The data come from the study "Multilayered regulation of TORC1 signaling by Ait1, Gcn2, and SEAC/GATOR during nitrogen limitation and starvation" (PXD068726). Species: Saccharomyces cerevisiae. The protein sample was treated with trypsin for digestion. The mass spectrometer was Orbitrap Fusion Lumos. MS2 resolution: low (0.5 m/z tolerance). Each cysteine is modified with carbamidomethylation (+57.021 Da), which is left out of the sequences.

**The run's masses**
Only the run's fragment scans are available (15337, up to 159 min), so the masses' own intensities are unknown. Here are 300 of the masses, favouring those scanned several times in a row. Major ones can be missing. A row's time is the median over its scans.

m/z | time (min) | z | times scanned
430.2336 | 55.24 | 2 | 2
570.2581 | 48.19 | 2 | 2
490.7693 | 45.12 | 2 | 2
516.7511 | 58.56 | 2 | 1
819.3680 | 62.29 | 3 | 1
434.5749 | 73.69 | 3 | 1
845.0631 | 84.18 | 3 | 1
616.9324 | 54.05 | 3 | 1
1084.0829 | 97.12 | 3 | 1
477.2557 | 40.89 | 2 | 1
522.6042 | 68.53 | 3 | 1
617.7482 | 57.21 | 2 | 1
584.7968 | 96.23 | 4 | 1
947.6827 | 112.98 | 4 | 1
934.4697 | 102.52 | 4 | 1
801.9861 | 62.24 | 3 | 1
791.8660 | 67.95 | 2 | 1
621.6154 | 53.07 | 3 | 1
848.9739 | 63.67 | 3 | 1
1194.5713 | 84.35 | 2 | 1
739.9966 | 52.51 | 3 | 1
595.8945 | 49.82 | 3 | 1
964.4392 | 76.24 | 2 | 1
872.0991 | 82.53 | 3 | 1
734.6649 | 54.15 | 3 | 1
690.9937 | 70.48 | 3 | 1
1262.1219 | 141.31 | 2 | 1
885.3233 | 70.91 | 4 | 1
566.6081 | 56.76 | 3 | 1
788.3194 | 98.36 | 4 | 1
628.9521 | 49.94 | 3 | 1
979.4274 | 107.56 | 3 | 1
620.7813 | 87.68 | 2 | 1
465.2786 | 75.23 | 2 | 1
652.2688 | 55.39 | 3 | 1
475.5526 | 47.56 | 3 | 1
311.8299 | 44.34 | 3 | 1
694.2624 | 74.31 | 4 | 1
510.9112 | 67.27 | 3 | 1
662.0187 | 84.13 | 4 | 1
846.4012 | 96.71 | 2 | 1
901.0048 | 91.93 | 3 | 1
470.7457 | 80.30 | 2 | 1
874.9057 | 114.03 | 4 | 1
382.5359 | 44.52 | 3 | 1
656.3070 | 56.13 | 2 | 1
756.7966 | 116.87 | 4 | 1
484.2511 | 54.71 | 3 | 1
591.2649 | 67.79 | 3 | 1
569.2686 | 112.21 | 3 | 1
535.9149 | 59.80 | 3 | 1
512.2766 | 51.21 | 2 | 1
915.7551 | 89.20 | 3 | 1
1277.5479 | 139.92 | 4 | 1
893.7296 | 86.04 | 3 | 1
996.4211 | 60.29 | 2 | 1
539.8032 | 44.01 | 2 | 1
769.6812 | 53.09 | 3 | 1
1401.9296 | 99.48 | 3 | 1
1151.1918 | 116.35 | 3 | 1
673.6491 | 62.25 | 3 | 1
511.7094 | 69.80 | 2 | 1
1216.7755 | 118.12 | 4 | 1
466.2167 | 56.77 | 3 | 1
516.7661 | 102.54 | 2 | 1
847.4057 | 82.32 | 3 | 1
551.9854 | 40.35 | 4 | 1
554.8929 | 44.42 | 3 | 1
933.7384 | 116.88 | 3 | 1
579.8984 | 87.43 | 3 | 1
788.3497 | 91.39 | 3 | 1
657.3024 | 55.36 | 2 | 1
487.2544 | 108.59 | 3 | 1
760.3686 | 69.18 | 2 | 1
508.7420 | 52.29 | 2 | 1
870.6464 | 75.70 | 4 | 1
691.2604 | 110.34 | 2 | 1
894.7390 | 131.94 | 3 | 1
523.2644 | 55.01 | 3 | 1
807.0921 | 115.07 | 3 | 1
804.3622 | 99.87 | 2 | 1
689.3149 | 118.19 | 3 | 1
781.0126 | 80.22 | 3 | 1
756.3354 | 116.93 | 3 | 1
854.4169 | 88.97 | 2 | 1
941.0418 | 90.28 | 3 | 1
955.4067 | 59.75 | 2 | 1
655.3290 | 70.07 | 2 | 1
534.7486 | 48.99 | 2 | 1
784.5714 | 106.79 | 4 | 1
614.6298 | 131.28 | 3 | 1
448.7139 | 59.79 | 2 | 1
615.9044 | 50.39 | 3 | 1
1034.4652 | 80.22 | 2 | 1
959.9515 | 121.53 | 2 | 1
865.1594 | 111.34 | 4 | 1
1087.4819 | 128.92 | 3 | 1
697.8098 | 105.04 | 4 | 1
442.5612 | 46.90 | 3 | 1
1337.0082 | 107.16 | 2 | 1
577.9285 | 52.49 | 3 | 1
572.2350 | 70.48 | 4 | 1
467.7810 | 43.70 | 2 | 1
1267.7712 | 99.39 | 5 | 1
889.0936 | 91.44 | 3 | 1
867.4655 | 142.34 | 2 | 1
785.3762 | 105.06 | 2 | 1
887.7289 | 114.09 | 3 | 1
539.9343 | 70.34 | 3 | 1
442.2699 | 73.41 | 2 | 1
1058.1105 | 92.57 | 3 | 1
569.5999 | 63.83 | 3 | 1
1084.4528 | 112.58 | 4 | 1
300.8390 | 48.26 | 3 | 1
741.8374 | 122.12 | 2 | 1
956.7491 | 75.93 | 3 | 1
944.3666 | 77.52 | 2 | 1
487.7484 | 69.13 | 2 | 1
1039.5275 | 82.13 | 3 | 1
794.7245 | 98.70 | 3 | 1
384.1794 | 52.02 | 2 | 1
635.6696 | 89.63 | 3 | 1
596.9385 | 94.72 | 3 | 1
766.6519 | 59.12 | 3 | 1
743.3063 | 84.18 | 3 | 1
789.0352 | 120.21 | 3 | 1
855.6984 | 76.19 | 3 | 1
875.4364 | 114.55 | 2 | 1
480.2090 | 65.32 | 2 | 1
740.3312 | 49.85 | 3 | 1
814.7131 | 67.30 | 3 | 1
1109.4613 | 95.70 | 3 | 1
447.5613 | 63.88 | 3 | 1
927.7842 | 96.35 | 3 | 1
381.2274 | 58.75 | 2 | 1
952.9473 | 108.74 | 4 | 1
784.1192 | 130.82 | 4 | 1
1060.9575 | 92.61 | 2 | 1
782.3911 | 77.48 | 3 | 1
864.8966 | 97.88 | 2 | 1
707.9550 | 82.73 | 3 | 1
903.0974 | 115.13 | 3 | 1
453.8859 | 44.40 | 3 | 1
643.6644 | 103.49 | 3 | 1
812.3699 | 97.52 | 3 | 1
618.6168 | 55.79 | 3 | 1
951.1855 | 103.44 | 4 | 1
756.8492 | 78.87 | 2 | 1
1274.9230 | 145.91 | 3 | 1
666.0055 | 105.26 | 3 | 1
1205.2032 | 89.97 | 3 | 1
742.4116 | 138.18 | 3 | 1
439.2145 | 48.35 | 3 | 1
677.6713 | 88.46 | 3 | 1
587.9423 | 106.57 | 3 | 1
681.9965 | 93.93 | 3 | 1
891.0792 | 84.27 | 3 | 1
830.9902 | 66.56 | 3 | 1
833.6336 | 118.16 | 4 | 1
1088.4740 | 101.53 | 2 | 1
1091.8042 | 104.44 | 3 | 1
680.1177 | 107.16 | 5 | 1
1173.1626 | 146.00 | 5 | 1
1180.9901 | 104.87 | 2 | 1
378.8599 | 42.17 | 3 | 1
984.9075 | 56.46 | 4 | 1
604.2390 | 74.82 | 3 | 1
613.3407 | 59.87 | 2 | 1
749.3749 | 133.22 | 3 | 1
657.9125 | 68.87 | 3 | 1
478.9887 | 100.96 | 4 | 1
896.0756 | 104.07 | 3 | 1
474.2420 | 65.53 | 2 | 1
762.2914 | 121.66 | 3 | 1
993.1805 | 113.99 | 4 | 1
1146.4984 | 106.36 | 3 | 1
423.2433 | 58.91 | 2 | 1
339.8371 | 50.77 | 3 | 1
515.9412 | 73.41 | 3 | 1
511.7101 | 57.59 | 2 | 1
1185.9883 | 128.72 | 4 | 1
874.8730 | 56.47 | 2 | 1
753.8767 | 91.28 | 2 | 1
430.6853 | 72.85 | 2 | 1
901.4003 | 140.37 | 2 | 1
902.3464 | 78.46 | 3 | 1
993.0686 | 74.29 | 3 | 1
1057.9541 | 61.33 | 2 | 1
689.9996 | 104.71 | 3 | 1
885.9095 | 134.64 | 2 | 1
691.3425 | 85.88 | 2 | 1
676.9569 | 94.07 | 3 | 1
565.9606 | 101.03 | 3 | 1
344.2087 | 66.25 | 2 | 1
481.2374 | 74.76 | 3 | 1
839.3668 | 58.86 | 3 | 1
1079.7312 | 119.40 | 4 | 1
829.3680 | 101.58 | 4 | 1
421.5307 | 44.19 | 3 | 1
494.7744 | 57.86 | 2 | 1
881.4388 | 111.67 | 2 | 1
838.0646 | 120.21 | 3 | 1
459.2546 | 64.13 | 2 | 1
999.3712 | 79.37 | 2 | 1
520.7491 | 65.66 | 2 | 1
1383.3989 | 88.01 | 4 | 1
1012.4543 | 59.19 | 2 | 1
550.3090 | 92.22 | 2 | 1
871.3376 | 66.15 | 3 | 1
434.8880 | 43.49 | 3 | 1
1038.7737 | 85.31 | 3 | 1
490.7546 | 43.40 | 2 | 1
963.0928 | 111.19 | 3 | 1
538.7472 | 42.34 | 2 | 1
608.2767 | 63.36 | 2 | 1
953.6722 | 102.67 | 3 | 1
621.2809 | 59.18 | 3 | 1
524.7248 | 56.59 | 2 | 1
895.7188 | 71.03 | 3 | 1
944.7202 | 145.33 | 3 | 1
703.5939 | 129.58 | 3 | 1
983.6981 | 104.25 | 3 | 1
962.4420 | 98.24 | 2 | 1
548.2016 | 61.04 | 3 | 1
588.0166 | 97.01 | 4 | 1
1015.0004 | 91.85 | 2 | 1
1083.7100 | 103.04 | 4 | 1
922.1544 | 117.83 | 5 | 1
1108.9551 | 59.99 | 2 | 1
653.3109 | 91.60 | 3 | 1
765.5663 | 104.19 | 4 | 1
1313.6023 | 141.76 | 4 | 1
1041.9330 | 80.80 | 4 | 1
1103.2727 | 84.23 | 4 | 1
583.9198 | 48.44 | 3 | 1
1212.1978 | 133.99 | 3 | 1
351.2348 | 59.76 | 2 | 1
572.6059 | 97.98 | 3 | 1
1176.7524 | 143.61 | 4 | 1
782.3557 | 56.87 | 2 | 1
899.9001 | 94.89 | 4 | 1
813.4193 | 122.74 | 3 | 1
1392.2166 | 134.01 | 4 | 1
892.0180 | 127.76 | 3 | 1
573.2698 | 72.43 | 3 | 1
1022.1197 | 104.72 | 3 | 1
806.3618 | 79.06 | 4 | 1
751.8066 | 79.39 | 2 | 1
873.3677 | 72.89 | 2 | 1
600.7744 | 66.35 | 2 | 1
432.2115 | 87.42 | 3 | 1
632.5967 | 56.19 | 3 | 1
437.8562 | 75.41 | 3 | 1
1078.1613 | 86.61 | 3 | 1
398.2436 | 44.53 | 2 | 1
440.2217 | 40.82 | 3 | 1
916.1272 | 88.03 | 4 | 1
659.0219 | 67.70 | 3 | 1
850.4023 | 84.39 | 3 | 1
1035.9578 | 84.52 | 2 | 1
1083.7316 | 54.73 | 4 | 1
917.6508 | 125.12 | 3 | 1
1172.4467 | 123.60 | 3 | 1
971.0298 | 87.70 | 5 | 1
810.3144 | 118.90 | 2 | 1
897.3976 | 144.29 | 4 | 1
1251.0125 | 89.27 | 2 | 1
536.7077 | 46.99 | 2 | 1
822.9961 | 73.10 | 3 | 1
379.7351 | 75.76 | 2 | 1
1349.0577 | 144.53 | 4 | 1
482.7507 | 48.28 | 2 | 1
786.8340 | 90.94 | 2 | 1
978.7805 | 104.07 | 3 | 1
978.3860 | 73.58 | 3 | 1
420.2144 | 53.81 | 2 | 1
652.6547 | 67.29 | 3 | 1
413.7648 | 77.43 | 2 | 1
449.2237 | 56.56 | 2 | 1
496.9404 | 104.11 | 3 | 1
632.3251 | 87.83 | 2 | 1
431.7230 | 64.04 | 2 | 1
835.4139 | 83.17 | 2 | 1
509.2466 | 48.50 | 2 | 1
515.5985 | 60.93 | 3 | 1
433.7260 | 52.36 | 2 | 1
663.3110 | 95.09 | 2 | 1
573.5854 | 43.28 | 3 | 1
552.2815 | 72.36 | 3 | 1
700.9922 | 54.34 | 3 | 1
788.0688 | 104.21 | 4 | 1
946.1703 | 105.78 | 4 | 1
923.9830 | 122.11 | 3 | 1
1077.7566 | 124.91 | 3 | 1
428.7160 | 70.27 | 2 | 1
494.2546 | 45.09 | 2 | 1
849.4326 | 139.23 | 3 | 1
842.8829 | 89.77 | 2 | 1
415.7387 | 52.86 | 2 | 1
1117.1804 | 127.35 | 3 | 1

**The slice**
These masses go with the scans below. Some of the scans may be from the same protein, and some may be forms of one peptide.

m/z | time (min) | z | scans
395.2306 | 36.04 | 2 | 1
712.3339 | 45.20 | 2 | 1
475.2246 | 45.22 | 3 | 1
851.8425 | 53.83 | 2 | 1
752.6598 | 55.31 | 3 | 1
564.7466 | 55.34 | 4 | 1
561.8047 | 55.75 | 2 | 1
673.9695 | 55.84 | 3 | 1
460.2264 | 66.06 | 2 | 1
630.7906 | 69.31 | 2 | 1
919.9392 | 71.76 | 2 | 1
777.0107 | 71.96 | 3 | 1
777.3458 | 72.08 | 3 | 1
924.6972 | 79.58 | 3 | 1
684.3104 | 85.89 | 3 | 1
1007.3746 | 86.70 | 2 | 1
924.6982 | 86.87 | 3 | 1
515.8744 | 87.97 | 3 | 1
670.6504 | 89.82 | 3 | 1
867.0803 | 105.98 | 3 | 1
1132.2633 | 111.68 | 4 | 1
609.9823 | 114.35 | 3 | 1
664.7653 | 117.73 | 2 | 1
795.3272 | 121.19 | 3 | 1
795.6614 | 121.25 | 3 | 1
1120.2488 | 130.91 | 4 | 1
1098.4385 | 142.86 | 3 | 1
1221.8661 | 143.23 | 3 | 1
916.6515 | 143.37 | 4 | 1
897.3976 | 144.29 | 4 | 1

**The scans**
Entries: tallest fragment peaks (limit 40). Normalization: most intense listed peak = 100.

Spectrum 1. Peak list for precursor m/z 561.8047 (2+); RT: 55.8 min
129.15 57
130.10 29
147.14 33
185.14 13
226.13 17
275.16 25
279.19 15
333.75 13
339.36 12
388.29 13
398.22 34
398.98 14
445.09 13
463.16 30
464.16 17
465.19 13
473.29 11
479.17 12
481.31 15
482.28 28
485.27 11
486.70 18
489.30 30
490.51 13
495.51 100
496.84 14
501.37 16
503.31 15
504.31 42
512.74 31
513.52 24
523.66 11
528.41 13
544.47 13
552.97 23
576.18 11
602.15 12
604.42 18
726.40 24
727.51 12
Peptide matches:
* QTS(+79.97)PQLLKK, highly likely, 90%
* QT(+79.97)SPQLLKK, less likely, 10%
These differ only in where the modification sits.
Matched peaks (best match): y1-H2O 129.15 | y1 147.14 | y2 275.16 | y3 388.29 | y7-H3PO4²⁺ 398.22 | y4 501.37 | precursor-H3PO4²⁺ 512.74 | precursor-H2O²⁺ 552.97 | y6 726.40 | y6+i 727.51

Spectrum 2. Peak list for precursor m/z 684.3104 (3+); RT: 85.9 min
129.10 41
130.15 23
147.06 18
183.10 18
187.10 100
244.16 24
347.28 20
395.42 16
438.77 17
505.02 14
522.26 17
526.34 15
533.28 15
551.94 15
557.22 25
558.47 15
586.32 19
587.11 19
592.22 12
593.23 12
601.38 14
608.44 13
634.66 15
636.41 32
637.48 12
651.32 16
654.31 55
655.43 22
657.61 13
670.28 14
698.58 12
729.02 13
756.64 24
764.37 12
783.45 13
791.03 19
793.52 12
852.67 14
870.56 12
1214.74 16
Peptide matches:
* DVNNDKDDGQS(+79.97)EPPLSIK, highly likely, 90%
Matched peaks: y1-H2O 129.10 | y1 147.06 | a2 187.10 | y3 347.28 | y5 557.22 | b11²⁺ 634.66 | y6-H2O 636.41 | y6-H2O+i 637.48 | y6 654.31 | y6+i 655.43 | y13-H3PO4²⁺ or b13-H3PO4²⁺ 698.58 | y7 783.45

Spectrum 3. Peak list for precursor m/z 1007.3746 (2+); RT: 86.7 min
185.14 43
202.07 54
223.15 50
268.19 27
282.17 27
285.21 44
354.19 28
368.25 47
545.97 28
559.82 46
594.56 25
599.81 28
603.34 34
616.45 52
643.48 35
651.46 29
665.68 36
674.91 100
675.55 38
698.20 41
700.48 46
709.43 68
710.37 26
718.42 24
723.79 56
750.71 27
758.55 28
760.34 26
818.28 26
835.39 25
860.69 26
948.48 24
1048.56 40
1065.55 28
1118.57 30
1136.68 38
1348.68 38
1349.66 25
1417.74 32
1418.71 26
Peptide matches: none found

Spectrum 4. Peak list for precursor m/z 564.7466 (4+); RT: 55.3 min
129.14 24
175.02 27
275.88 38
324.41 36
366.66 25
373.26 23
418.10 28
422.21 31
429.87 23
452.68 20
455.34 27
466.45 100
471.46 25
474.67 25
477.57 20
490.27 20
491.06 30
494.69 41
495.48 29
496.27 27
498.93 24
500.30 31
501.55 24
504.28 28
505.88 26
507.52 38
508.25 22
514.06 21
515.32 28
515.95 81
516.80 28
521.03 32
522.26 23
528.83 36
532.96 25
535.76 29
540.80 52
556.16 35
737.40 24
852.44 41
Peptide matches:
* RNTS(+79.97)HS(+79.97)ITPIHDESTSASR, less likely, 35%
* RNT(+79.97)SHS(+79.97)ITPIHDESTSASR, less likely, 20%
* RNT(+79.97)S(+79.97)HSITPIHDESTSASR, less likely, 15%
* RNTSHS(+79.97)IT(+79.97)PIHDESTSASR, less likely, 5%
These differ only in where the modification sits.
Matched peaks (best match): a1 129.14 | y1 175.02 | b6-H3PO4²⁺ 373.26 | b6²⁺ 422.21 | b7-H3PO4²⁺ 429.87 | b12³⁺ 507.52 | y5 521.03 | b9-H3PO4²⁺ 528.83 | y7 737.40 | y8 852.44

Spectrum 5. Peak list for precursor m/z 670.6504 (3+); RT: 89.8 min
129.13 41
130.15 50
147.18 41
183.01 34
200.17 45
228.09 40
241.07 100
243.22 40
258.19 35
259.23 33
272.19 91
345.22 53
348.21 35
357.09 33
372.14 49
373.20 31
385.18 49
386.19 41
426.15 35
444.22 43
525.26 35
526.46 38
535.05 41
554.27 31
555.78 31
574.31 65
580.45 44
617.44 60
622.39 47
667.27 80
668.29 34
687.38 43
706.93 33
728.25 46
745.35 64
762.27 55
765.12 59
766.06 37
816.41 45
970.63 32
Peptide matches:
* (+42.01)-SEIQNKAET(+79.97)AAQDVQQK, almost certain, 99%
Matched peaks: y1-H2O 129.13 | b1 130.15 | y1 147.18 | b3 372.14 | y8²⁺ 444.22 | y9²⁺ 535.05 | y5 617.44 | y6 745.35 | y7 816.41

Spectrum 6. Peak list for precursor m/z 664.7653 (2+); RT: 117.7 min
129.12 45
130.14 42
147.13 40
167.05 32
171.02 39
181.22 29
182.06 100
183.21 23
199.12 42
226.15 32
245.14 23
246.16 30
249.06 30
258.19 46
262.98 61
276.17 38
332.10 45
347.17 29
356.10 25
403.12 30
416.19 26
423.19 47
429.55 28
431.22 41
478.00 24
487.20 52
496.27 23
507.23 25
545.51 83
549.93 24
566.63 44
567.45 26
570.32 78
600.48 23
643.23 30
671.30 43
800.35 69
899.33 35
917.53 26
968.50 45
Peptide matches:
* DM(+15.99)S(+79.97)VETFFEK, almost certain, 99%
Matched peaks: y1-H2O 129.12 | y1 147.13 | b2-H2O 245.14 | b2 262.98 | y2 276.17 | b3-H3PO4 332.10 | y3 423.19 | b4-H3PO4 431.22 | y4 570.32 | y5 671.30 | y6 800.35 | y7 899.33 | y8-H3PO4 968.50

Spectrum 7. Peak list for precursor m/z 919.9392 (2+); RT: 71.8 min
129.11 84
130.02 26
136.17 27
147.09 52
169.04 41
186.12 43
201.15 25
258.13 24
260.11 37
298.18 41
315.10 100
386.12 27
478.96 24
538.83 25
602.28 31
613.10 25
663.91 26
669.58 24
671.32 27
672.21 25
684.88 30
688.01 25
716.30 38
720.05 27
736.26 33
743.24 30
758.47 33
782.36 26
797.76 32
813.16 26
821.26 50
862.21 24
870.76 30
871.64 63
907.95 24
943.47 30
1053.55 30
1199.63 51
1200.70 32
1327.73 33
Peptide matches:
* GQEVKEQAEAS(+79.97)IDNLK, almost certain, 99%
Matched peaks: y1-H2O 129.11 | y1 147.09 | b2-NH3 169.04 | b2 186.12 | y2 260.11 | b3-NH3 298.18 | b3 315.10 | a4 386.12 | y5 602.28 | b6 or y6-H3PO4 671.32 | b7-NH3 782.36 | b15-H3PO4²⁺ 797.76 | precursor-H3PO4²⁺ 870.76 | y11-H3PO4 1199.63 | y11-H3PO4+i 1200.70 | y12-H3PO4 1327.73

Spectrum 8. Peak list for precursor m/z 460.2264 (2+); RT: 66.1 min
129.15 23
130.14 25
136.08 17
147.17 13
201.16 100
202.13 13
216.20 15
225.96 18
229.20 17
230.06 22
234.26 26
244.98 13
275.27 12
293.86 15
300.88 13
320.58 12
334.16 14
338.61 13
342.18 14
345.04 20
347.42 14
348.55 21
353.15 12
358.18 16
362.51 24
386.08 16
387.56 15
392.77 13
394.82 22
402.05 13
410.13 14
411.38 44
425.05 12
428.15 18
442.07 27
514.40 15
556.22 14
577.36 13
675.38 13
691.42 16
Peptide matches:
* DLNDDLSK, more likely than not, 70%
Matched peaks: y1-H2O 129.15 | y1-NH3 130.14 | y1 147.17 | a2 201.16 | y2-H2O 216.20 | b2 229.20 | y2 234.26 | y3 347.42 | b5-NH3 556.22 | y5 577.36 | y6 691.42

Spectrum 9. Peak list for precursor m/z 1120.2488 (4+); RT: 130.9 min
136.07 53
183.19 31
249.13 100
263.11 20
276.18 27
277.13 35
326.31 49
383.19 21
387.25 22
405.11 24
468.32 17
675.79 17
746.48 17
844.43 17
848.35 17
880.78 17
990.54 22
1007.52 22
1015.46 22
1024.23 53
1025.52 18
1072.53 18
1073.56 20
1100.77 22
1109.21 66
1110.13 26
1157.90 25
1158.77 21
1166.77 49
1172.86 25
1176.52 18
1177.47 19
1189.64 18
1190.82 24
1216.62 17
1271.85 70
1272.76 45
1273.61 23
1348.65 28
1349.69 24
Peptide matches:
* YLEENDKDLLDFAGTNPLDGIDS(+79.97)QDEGEDAERNSNIEEK, about even, 60%
* YLEENDKDLLDFAGTNPLDGIDSQDEGEDAERNS(+79.97)NIEEK, less likely, 30%
These differ only in where the modification sits.
Matched peaks (best match): imm. Y 136.07 | a2 249.13 | y2 276.18 | b2 277.13 | y3-H2O 387.25 | y3 405.11 | y22³⁺ or y23-H3PO4³⁺ 848.35 | y23³⁺ 880.78 | b8 1007.52 | y17²⁺ 1015.46 | y18-H3PO4²⁺ 1024.23 | y20-H3PO4²⁺ 1109.21 | y20²⁺ or y31³⁺ 1157.90 | y21-H3PO4²⁺ 1166.77 | y10 1189.64 | y22²⁺ or y23-H3PO4²⁺ 1271.85 | b11 1348.65 | b11+i 1349.69

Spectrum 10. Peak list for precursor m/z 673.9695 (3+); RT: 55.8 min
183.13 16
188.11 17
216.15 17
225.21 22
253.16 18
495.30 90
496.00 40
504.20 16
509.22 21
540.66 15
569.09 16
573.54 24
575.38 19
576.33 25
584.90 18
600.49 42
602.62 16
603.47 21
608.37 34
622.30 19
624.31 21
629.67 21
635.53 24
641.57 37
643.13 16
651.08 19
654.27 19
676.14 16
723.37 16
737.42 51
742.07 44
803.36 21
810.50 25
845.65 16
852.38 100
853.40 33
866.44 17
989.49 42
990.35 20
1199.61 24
Peptide matches:
* NTSHS(+79.97)ITPIHDESTSASR, about even, 45%
* NTSHSIT(+79.97)PIHDESTSASR, about even, 40%
* NTS(+79.97)HSITPIHDESTSASR, less likely, 10%
These differ only in where the modification sits.
Matched peaks (best match): a2 188.11 | b2 216.15 | y9²⁺ 495.30 | y5-NH3 504.20 | b5-H3PO4 509.22 | y15³⁺ 573.54 | b10²⁺ 584.90 | y11²⁺ 600.49 | y16³⁺ 602.62 | y6 608.37 | b6-H3PO4 622.30 | precursor-H3PO4³⁺ 641.57 | y12²⁺ 651.08 | b7-H3PO4 723.37 | y7 737.42 | b7-H2O 803.36 | y15-H3PO4²⁺ 810.50 | y8 852.38 | y8+i 853.40 | y9 989.49 | y9+i 990.35 | y11 1199.61

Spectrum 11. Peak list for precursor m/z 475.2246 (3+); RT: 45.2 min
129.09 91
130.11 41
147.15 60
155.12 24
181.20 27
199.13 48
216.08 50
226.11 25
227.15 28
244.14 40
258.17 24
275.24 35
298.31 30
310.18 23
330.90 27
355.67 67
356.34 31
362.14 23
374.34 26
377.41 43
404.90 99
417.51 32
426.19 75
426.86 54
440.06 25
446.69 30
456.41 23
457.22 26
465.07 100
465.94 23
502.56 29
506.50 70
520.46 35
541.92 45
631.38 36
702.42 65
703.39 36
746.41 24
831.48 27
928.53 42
Peptide matches:
* NEAT(+79.97)PEAEQVKK, almost certain, 99%
Matched peaks: y1-H2O 129.09 | y1 147.15 | a2 216.08 | b2-H2O 226.11 | b2-NH3 227.15 | b2 244.14 | y2-NH3 258.17 | y2 275.24 | y8³⁺ 310.18 | y3-H2O 356.34 | y3 374.34 | y8²⁺ 465.07 | y4 502.56 | y9-H3PO4²⁺ 506.50 | y10-H3PO4²⁺ 541.92 | y5 631.38 | y6 702.42 | y6+i 703.39 | y7 831.48 | y8 928.53

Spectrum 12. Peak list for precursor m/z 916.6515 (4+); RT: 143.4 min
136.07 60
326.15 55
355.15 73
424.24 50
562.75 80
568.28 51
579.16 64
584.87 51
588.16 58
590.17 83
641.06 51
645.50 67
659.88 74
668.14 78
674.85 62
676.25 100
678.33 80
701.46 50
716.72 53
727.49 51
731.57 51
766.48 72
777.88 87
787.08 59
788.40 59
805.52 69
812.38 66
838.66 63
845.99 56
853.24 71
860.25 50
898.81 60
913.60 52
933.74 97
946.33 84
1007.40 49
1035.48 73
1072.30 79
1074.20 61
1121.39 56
Peptide matches:
* YLEENDKDLLDFAGTNPLDGIDS(+79.97)QDEGEDAER, about even, 50%
* YLEENDKDLLDFAGT(+79.97)NPLDGIDSQDEGEDAER, less likely, 35%
* Y(+79.97)LEENDKDLLDFAGTNPLDGIDSQDEGEDAER, less likely, 5%
These differ only in where the modification sits.
Matched peaks (best match): imm. Y 136.07 | b11²⁺ 674.85 | y6 676.25 | y7 805.52 | b14²⁺ 812.38 | y16²⁺ 913.60 | b8 1007.40

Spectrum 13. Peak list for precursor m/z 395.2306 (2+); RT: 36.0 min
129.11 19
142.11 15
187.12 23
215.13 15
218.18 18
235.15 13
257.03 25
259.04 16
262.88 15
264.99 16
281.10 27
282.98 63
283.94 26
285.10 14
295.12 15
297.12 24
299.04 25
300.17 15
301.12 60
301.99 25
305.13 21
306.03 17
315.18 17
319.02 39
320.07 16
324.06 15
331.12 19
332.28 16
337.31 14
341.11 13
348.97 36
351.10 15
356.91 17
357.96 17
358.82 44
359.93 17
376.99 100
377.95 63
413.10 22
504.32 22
Peptide matches:
* LTAATNAK, more likely than not, 70%
Matched peaks: y1-H2O 129.11 | a2 187.12 | b2 215.13 | y2 218.18 | y5 504.32

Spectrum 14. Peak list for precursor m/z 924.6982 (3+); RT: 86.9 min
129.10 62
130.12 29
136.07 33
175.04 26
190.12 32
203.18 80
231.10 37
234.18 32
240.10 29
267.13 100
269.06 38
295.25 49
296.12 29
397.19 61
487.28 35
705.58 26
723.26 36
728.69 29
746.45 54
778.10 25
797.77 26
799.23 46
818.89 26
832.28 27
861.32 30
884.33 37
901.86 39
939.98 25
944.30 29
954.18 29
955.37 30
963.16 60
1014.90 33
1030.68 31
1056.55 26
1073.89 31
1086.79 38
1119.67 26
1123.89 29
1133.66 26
Peptide matches:
* M(+15.99)FTS(+79.97)T(+79.97)SPRNSSSLDSDHDAYYSK, less likely, 10%
* M(+15.99)FTS(+79.97)TSPRNSSSLDS(+79.97)DHDAYYSK, less likely, 5%
* M(+15.99)FT(+79.97)ST(+79.97)SPRNSSSLDSDHDAYYSK, less likely, 5%
* M(+15.99)FTS(+79.97)TS(+79.97)PRNSSSLDSDHDAYYSK, less likely, 5%
These differ only in where the modification sits.
Matched peaks (best match): y1-H2O 129.10 | imm. Y 136.07 | y2 234.18 | a2 267.13 | b2 295.25 | y3 397.19 | y6 746.45 | b13-H2O²⁺ 778.10 | y18²⁺ 1014.90 | y19-H3PO4²⁺ or a8 1056.55

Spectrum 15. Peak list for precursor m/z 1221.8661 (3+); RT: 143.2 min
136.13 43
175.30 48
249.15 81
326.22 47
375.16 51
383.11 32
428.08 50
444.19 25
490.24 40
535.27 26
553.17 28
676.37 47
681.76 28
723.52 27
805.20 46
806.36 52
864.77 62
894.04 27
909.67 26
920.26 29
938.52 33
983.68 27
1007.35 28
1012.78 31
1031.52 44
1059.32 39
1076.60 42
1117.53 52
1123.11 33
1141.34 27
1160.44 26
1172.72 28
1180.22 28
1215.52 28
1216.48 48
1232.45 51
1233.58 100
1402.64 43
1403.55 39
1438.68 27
Peptide matches:
* YLEENDKDLLDFAGTNPLDGIDS(+79.97)QDEGEDAER, highly likely, 90%
Matched peaks: imm. Y 136.13 | y1 175.30 | a2 249.15 | y3 375.16 | y4 490.24 | b4 535.27 | y6 676.37 | y7 805.20 | y15²⁺ or y16-H3PO4²⁺ 864.77 | y8 920.26 | b8 1007.35 | y10-H3PO4 1117.53 | y10 or b10-H2O 1215.52 | y11-H3PO4 1232.45 | b10 1233.58 | y13-H3PO4 1402.64 | y13-H3PO4+i 1403.55

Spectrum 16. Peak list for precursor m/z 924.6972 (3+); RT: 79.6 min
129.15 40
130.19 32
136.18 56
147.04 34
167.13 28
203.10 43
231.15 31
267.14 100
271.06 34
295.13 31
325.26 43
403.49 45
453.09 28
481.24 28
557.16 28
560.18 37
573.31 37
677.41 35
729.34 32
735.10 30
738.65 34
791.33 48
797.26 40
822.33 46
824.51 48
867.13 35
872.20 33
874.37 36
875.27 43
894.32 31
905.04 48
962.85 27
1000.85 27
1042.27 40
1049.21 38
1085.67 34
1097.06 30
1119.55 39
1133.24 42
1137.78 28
Peptide matches:
* M(+15.99)FTSTS(+79.97)PRNSS(+79.97)SLDSDHDAYYSK, less likely, 10%
* M(+15.99)FTSTS(+79.97)PRNSSS(+79.97)LDSDHDAYYSK, less likely, 10%
* M(+15.99)FTS(+79.97)TSPRNSS(+79.97)SLDSDHDAYYSK, less likely, 5%
* M(+15.99)FTS(+79.97)TSPRNSSS(+79.97)LDSDHDAYYSK, less likely, 5%
These differ only in where the modification sits.
Matched peaks (best match): imm. Y 136.18 | y1 147.04 | a2 267.14 | b2 295.13 | y4 560.18 | y16²⁺ 962.85

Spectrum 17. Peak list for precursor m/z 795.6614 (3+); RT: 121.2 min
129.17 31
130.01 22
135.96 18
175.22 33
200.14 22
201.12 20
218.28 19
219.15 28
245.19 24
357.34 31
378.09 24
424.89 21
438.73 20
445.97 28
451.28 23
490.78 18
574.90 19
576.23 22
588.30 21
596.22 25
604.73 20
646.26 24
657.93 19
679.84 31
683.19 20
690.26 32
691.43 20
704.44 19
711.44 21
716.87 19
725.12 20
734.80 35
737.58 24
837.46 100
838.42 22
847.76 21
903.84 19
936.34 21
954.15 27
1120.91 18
Peptide matches:
* EQFS(+79.97)SESSGANDEVFDDLEAK with an M+1 precursor, less likely, 30%
* EQFSS(+79.97)ESSGANDEVFDDLEAK with an M+1 precursor, less likely, 20%
* EQFSSES(+79.97)SGANDEVFDDLEAK with an M+1 precursor, less likely, 20%
* EQFSSESS(+79.97)GANDEVFDDLEAK with an M+1 precursor, less likely, 15%
These differ only in where the modification sits.
Matched peaks (best match): y1-H2O 129.17 | y2-H2O 200.14 | y2 218.28 | y12²⁺ 683.19 | y6 690.26 | b13²⁺ or b14-H3PO4²⁺ 725.12 | y7 837.46 | y7+i 838.42 | b15²⁺ 847.76 | y8 936.34

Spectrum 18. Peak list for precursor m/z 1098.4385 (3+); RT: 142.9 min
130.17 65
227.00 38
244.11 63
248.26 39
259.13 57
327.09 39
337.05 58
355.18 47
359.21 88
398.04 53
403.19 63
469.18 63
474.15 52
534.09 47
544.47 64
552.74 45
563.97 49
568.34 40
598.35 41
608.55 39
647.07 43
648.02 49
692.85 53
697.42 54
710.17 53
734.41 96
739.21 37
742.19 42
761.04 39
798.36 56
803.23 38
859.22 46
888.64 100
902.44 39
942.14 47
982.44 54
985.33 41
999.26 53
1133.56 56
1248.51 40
Peptide matches: not identified

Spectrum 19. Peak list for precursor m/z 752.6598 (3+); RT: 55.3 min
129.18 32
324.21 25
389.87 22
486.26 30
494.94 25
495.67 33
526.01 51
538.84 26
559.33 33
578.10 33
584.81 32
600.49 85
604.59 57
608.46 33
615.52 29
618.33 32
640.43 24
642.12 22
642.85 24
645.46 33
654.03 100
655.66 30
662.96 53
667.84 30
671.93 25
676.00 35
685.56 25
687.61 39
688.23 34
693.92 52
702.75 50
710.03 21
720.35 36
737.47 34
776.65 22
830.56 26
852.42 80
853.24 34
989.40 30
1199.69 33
Peptide matches:
* RNTSHS(+79.97)IT(+79.97)PIHDESTSASR, less likely, 35%
* RNTS(+79.97)HSIT(+79.97)PIHDESTSASR, less likely, 30%
* RNT(+79.97)SHSIT(+79.97)PIHDESTSASR, less likely, 20%
These differ only in where the modification sits.
Matched peaks (best match): a1 129.18 | b7-H3PO4²⁺ 389.87 | y9-H2O²⁺ 486.26 | y9²⁺ 495.67 | b9²⁺ 578.10 | y11²⁺ 600.49 | y6 608.46 | y12-H3PO4²⁺ or b16³⁺ 642.12 | b11-H3PO4²⁺ 654.03 | y17³⁺ 662.96 | b11²⁺ 702.75 | precursor-H3PO4³⁺ 720.35 | y7 737.47 | y8 852.42 | y8+i 853.24 | y9 989.40 | y11 1199.69

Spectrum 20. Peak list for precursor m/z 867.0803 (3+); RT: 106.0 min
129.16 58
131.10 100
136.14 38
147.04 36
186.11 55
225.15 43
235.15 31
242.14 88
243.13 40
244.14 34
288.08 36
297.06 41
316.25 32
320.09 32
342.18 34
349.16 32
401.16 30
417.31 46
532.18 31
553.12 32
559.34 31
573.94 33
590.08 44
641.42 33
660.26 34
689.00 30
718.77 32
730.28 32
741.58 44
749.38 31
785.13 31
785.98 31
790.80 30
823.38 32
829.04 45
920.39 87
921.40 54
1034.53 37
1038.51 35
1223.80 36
Peptide matches:
* LQGQYVGVMITAS(+79.97)HNPYQDNGVK, about even, 60%
* LQGQYVGVMIT(+79.97)ASHNPYQDNGVK, less likely, 35%
These differ only in where the modification sits.
Matched peaks (best match): imm. Y 136.14 | y1 147.04 | b2 242.14 | y4 417.31 | y5 532.18 | y6 660.26 | y7 823.38 | y8 920.39 | y8+i 921.40 | y9 or b18²⁺ 1034.53

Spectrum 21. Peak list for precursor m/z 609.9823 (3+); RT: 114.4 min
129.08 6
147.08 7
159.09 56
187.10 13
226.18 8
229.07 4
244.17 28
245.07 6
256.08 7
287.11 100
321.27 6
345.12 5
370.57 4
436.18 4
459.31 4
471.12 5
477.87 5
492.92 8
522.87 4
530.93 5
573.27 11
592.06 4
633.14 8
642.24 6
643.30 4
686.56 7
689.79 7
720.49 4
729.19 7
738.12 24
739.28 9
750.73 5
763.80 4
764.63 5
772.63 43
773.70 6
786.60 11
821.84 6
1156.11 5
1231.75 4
Peptide matches:
* SVS(+79.97)PIRFQFLNNTPK, almost certain, 99%
Matched peaks: y1-H2O 129.08 | y1 147.08 | a2 159.09 | b2 187.10 | y2 244.17 | b3-H3PO4 256.08 | y5²⁺ 287.11 | y3 345.12 | y4 459.31 | b9-H3PO4²⁺ 522.87 | y5 573.27 | y10²⁺ 633.14 | y12²⁺ 738.12 | y13-H3PO4²⁺ 772.63

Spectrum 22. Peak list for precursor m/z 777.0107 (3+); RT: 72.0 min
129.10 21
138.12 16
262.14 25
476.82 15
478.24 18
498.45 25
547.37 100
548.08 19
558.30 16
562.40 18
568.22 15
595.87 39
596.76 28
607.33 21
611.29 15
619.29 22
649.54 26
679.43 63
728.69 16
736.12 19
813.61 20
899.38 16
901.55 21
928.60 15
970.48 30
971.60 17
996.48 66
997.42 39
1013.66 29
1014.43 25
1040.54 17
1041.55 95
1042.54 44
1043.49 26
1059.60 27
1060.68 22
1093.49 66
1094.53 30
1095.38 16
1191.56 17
Peptide matches:
* ISESVRDNS(+79.97)APPPYEESESR, highly likely, 85%
* IS(+79.97)ESVRDNSAPPPYEESESR, less likely, 10%
These differ only in where the modification sits.
Matched peaks (best match): y2 262.14 | y4 478.24 | y9²⁺ 547.37 | y10²⁺ 595.87 | y5 607.33 | y7 899.38 | b8 901.55 | y8 996.48 | y8+i 997.42 | b10-H3PO4 1041.55 | b10-H3PO4+i 1042.54 | y19-H3PO4²⁺ 1059.60 | y9 1093.49 | y9+i 1094.53

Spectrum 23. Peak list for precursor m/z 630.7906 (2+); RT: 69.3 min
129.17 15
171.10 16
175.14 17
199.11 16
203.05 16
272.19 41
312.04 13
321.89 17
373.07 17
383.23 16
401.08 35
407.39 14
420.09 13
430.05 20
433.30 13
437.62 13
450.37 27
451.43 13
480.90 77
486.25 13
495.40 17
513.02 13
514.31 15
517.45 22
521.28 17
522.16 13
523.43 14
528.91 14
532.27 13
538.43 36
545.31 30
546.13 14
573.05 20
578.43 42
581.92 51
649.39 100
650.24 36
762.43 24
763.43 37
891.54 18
Peptide matches:
* SDS(+79.97)EIAQFRK, almost certain, 98%
Matched peaks: y1-H2O 129.17 | a2 175.14 | b2 203.05 | b3-H3PO4 272.19 | b4-H3PO4 401.08 | y3-NH3 433.30 | y3 450.37 | y8-H3PO4²⁺ 480.90 | b5-H3PO4 514.31 | y9-H3PO4²⁺ 538.43 | y4 578.43 | precursor-H3PO4²⁺ 581.92 | y5 649.39 | y5+i 650.24 | y6 762.43 | y7 891.54

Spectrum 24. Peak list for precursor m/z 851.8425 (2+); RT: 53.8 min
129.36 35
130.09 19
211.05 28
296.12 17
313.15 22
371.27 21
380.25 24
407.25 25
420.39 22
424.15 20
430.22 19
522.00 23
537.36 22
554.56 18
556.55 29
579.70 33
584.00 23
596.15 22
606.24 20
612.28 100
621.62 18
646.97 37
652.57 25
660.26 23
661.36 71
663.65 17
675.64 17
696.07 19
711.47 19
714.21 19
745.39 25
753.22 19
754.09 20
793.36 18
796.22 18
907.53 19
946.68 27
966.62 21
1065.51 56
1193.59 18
Peptide matches:
* VQS(+79.97)DQGTEDQQMEK, highly likely, 90%
Matched peaks: y1-NH3 130.09 | b2-NH3 211.05 | y3 407.25 | b7 796.22 | y7 907.53 | y9 1065.51 | y10 1193.59

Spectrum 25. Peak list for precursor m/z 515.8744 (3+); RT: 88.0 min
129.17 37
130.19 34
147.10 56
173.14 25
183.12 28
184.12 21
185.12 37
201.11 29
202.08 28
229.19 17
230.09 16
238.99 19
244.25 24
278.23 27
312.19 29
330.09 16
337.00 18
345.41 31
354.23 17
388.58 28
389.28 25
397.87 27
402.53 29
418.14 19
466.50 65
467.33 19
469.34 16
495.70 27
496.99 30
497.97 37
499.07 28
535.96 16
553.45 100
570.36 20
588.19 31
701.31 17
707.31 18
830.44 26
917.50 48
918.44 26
Peptide matches:
* NDLDDVS(+79.97)HYEMK, almost certain, 99%
Matched peaks: y1-H2O 129.17 | y1 147.10 | y2 278.23 | b6²⁺ 337.00 | y5²⁺ 354.23 | y6-H3PO4²⁺ 388.58 | y8-H3PO4²⁺ 495.70 | y9-H3PO4²⁺ 553.45 | y4 or b9²⁺ 570.36 | y5 707.31

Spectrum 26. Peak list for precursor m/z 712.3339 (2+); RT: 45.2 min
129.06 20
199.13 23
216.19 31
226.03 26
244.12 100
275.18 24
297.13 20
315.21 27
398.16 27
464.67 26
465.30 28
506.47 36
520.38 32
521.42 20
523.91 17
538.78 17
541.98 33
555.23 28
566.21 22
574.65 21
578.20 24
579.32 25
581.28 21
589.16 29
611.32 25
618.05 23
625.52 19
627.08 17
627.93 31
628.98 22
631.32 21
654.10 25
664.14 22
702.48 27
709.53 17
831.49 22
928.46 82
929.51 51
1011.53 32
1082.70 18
Same neutral mass as scan 11, in a different charge state and at about the same time. The peaks in common include that scan's b2, y2, y5, y6, y7 and y8.
Peptide matches:
* NEAT(+79.97)PEAEQVKK, almost certain, 99%
Matched peaks: y1-H2O 129.06 | a2 216.19 | b2-H2O 226.03 | b2 244.12 | y2 275.18 | b3-H2O 297.13 | b3 315.21 | b4-H3PO4 398.16 | y9-H3PO4²⁺ 506.47 | y10-H3PO4²⁺ 541.98 | y9²⁺ 555.23 | y5 631.32 | y6 702.48 | y7 831.49 | y8 928.46 | y8+i 929.51 | y9-H3PO4 1011.53 | y10-H3PO4 1082.70

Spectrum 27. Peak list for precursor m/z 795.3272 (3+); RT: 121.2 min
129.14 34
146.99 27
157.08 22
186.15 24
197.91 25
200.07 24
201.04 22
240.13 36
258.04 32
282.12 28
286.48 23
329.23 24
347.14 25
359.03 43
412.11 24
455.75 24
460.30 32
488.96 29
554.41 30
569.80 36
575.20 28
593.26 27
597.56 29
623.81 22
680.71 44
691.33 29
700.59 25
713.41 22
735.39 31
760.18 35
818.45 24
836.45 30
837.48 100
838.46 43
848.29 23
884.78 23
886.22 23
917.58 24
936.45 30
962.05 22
Peptide matches:
* EQFSS(+79.97)ESSGANDEVFDDLEAK, less likely, 25%
* EQFS(+79.97)SESSGANDEVFDDLEAK, less likely, 20%
* EQFSSES(+79.97)SGANDEVFDDLEAK, less likely, 20%
* EQFSSESS(+79.97)GANDEVFDDLEAK, less likely, 20%
These differ only in where the modification sits.
Matched peaks (best match): y1-H2O 129.14 | y1 146.99 | y2-H2O 200.07 | b2-H2O 240.13 | b2 258.04 | y3-H2O 329.23 | y3 347.14 | y4 460.30 | y5 575.20 | y7 837.48 | y7+i 838.46 | b15²⁺ 848.29 | y8 936.45

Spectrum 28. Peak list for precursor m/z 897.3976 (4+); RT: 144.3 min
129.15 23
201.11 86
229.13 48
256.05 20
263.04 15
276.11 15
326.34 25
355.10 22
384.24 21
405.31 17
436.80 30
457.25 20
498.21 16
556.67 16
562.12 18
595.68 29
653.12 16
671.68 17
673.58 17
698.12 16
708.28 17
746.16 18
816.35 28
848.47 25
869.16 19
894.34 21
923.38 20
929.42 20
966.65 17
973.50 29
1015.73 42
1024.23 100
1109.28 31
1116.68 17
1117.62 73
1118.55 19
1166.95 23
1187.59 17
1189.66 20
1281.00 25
Peptide matches:
* DLLDFAGTNPLDGIDS(+79.97)QDEGEDAERNSNIEEK, more likely than not, 80%
* DLLDFAGT(+79.97)NPLDGIDSQDEGEDAERNSNIEEK, less likely, 5%
These differ only in where the modification sits.
Matched peaks (best match): y1-H2O 129.15 | a2 201.11 | b2 229.13 | y2 276.11 | y3 405.31 | b4 457.25 | y11²⁺ 653.12 | y13²⁺ 746.16 | y7-NH3 or b8-NH3 816.35 | b9-H2O 929.42 | y17-H3PO4²⁺ 966.65 | y17²⁺ 1015.73 | y18-H3PO4²⁺ 1024.23 | y20-H3PO4²⁺ 1109.28 | y10 1189.66

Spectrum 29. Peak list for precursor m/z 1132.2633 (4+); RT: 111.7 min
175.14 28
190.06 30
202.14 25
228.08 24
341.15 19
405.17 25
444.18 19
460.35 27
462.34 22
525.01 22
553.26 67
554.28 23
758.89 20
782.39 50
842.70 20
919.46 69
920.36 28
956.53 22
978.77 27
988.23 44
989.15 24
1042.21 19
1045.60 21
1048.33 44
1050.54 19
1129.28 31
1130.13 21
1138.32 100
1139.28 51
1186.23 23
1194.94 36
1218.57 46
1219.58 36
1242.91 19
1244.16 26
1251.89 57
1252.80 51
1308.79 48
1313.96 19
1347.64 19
Peptide matches:
* (+42.01)-M(+15.99)NTGIS(+79.97)PKQDDASNSNLLNIGQDHSLQYQGLEHNDSQYR, highly likely, 85%
Matched peaks: y1 175.14 | b1 190.06 | b3 405.17 | b4-H2O 444.18 | y7²⁺ 460.35 | y8²⁺ 525.01 | y4 553.26 | y4+i 554.28 | y6 782.39 | b15²⁺ 842.70 | y7 919.46 | y7+i 920.36 | b17²⁺ 956.53 | y16²⁺ 988.23 | y17²⁺ 1045.60 | y8 1048.33 | y19²⁺ 1138.32 | y20²⁺ 1194.94 | y10 1218.57 | y10+i 1219.58 | y21²⁺ 1251.89

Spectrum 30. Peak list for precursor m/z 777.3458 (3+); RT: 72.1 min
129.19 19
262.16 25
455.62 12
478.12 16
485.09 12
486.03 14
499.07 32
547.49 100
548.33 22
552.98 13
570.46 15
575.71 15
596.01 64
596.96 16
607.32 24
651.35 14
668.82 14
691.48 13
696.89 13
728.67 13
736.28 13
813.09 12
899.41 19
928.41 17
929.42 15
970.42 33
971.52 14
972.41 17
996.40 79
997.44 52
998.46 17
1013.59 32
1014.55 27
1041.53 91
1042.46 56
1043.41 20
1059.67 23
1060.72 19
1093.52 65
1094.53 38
Peptide matches:
* IS(+79.97)ESVRDNSAPPPYEESESR with an M+1 precursor, about even, 40%
* ISESVRDNS(+79.97)APPPYEESESR with an M+1 precursor, about even, 40%
* ISES(+79.97)VRDNSAPPPYEESESR with an M+1 precursor, less likely, 20%
These differ only in where the modification sits.
Matched peaks (best match): y2 262.16 | y4 478.12 | b9-H3PO4²⁺ 486.03 | y8²⁺ 499.07 | y9²⁺ 547.49 | b10²⁺ 570.46 | y10²⁺ 596.01 | y5 607.32 | y6 736.28 | b15-H3PO4²⁺ 813.09 | y7 899.41 | y8 996.40 | y8+i 997.44 | b10-H3PO4 1041.53 | b10-H3PO4+i 1042.46 | y19-H3PO4²⁺ 1059.67 | y9 1093.52 | y9+i 1094.53

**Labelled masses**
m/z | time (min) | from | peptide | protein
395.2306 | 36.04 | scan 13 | LTAATNAK (uncertain) | PDC1 (or a close relative), if the peptide is right
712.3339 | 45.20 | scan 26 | NEAT(+79.97)PEAEQVKK | ZEO1
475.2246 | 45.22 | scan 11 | NEAT(+79.97)PEAEQVKK | ZEO1
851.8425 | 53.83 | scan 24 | VQS(+79.97)DQGTEDQQMEK | RAD18
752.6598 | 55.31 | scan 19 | RNTSHS(+79.97)IT(+79.97)PIHDESTSASR (only a guess) | SIP5, if the peptide is right
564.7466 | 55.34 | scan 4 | RNTS(+79.97)HS(+79.97)ITPIHDESTSASR (only a guess) | SIP5, if the peptide is right
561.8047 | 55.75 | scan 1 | QTS(+79.97)PQLLKK (site uncertain) | BIG1
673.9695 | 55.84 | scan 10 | NTSHS(+79.97)ITPIHDESTSASR (site uncertain) | SIP5
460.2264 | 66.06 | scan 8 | DLNDDLSK (uncertain) | RPA190, if the peptide is right
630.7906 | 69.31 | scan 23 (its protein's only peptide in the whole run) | SDS(+79.97)EIAQFRK | DBP2 (rests on one peptide)
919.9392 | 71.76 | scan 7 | GQEVKEQAEAS(+79.97)IDNLK | ZEO1
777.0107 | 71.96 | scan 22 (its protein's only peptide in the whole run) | ISESVRDNS(+79.97)APPPYEESESR (site uncertain) | ACK1 (rests on one peptide)
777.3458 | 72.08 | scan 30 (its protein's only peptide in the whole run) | IS(+79.97)ESVRDNSAPPPYEESESR with an M+1 precursor (site uncertain) | ACK1 (rests on one peptide)
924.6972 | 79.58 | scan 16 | M(+15.99)FTSTS(+79.97)PRNSS(+79.97)SLDSDHDAYYSK (only a guess) | DIP5, if the peptide is right
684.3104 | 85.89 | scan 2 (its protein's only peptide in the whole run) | DVNNDKDDGQS(+79.97)EPPLSIK | GCD10 (rests on one peptide)
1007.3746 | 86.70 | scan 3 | not assigned | -
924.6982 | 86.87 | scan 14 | M(+15.99)FTS(+79.97)T(+79.97)SPRNSSSLDSDHDAYYSK (only a guess) | DIP5, if the peptide is right
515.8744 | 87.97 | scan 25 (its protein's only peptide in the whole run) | NDLDDVS(+79.97)HYEMK | GNP1 (rests on one peptide)
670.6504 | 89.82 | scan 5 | (+42.01)-SEIQNKAET(+79.97)AAQDVQQK | ZEO1
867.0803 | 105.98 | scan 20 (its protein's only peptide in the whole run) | LQGQYVGVMITAS(+79.97)HNPYQDNGVK (site uncertain) | PCM1 (rests on one peptide)
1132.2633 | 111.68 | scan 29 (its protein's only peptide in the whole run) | (+42.01)-M(+15.99)NTGIS(+79.97)PKQDDASNSNLLNIGQDHSLQYQGLEHNDSQYR | IXR1 (rests on one peptide)
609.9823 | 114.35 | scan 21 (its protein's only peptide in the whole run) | SVS(+79.97)PIRFQFLNNTPK | MMR1 (rests on one peptide)
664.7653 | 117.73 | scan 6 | DM(+15.99)S(+79.97)VETFFEK | NOC2
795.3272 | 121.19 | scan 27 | EQFSS(+79.97)ESSGANDEVFDDLEAK (site uncertain) | SNQ2
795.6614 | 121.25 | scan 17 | EQFS(+79.97)SESSGANDEVFDDLEAK with an M+1 precursor (site uncertain) | SNQ2
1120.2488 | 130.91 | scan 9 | YLEENDKDLLDFAGTNPLDGIDS(+79.97)QDEGEDAERNSNIEEK (site uncertain) | NOC2
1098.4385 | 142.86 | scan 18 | not assigned | -
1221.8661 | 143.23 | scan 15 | YLEENDKDLLDFAGTNPLDGIDS(+79.97)QDEGEDAER | NOC2
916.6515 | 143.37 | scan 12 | YLEENDKDLLDFAGTNPLDGIDS(+79.97)QDEGEDAER (site uncertain) | NOC2
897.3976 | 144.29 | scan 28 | DLLDFAGTNPLDGIDS(+79.97)QDEGEDAERNSNIEEK (site uncertain) | NOC2

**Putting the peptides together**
- Scans 5, 7, 11 and 26: 3 peptides of Protein ZEO1 (ZEO1, Q08245). These scans cover residues 2-18 and 30-57 of its 113 residues.
- Scans 6, 9, 12, 15 and 28: 4 peptides of Nucleolar complex protein 2 (NOC2, P39744). These scans cover residues 68-77 and 127-165 of its 710 residues.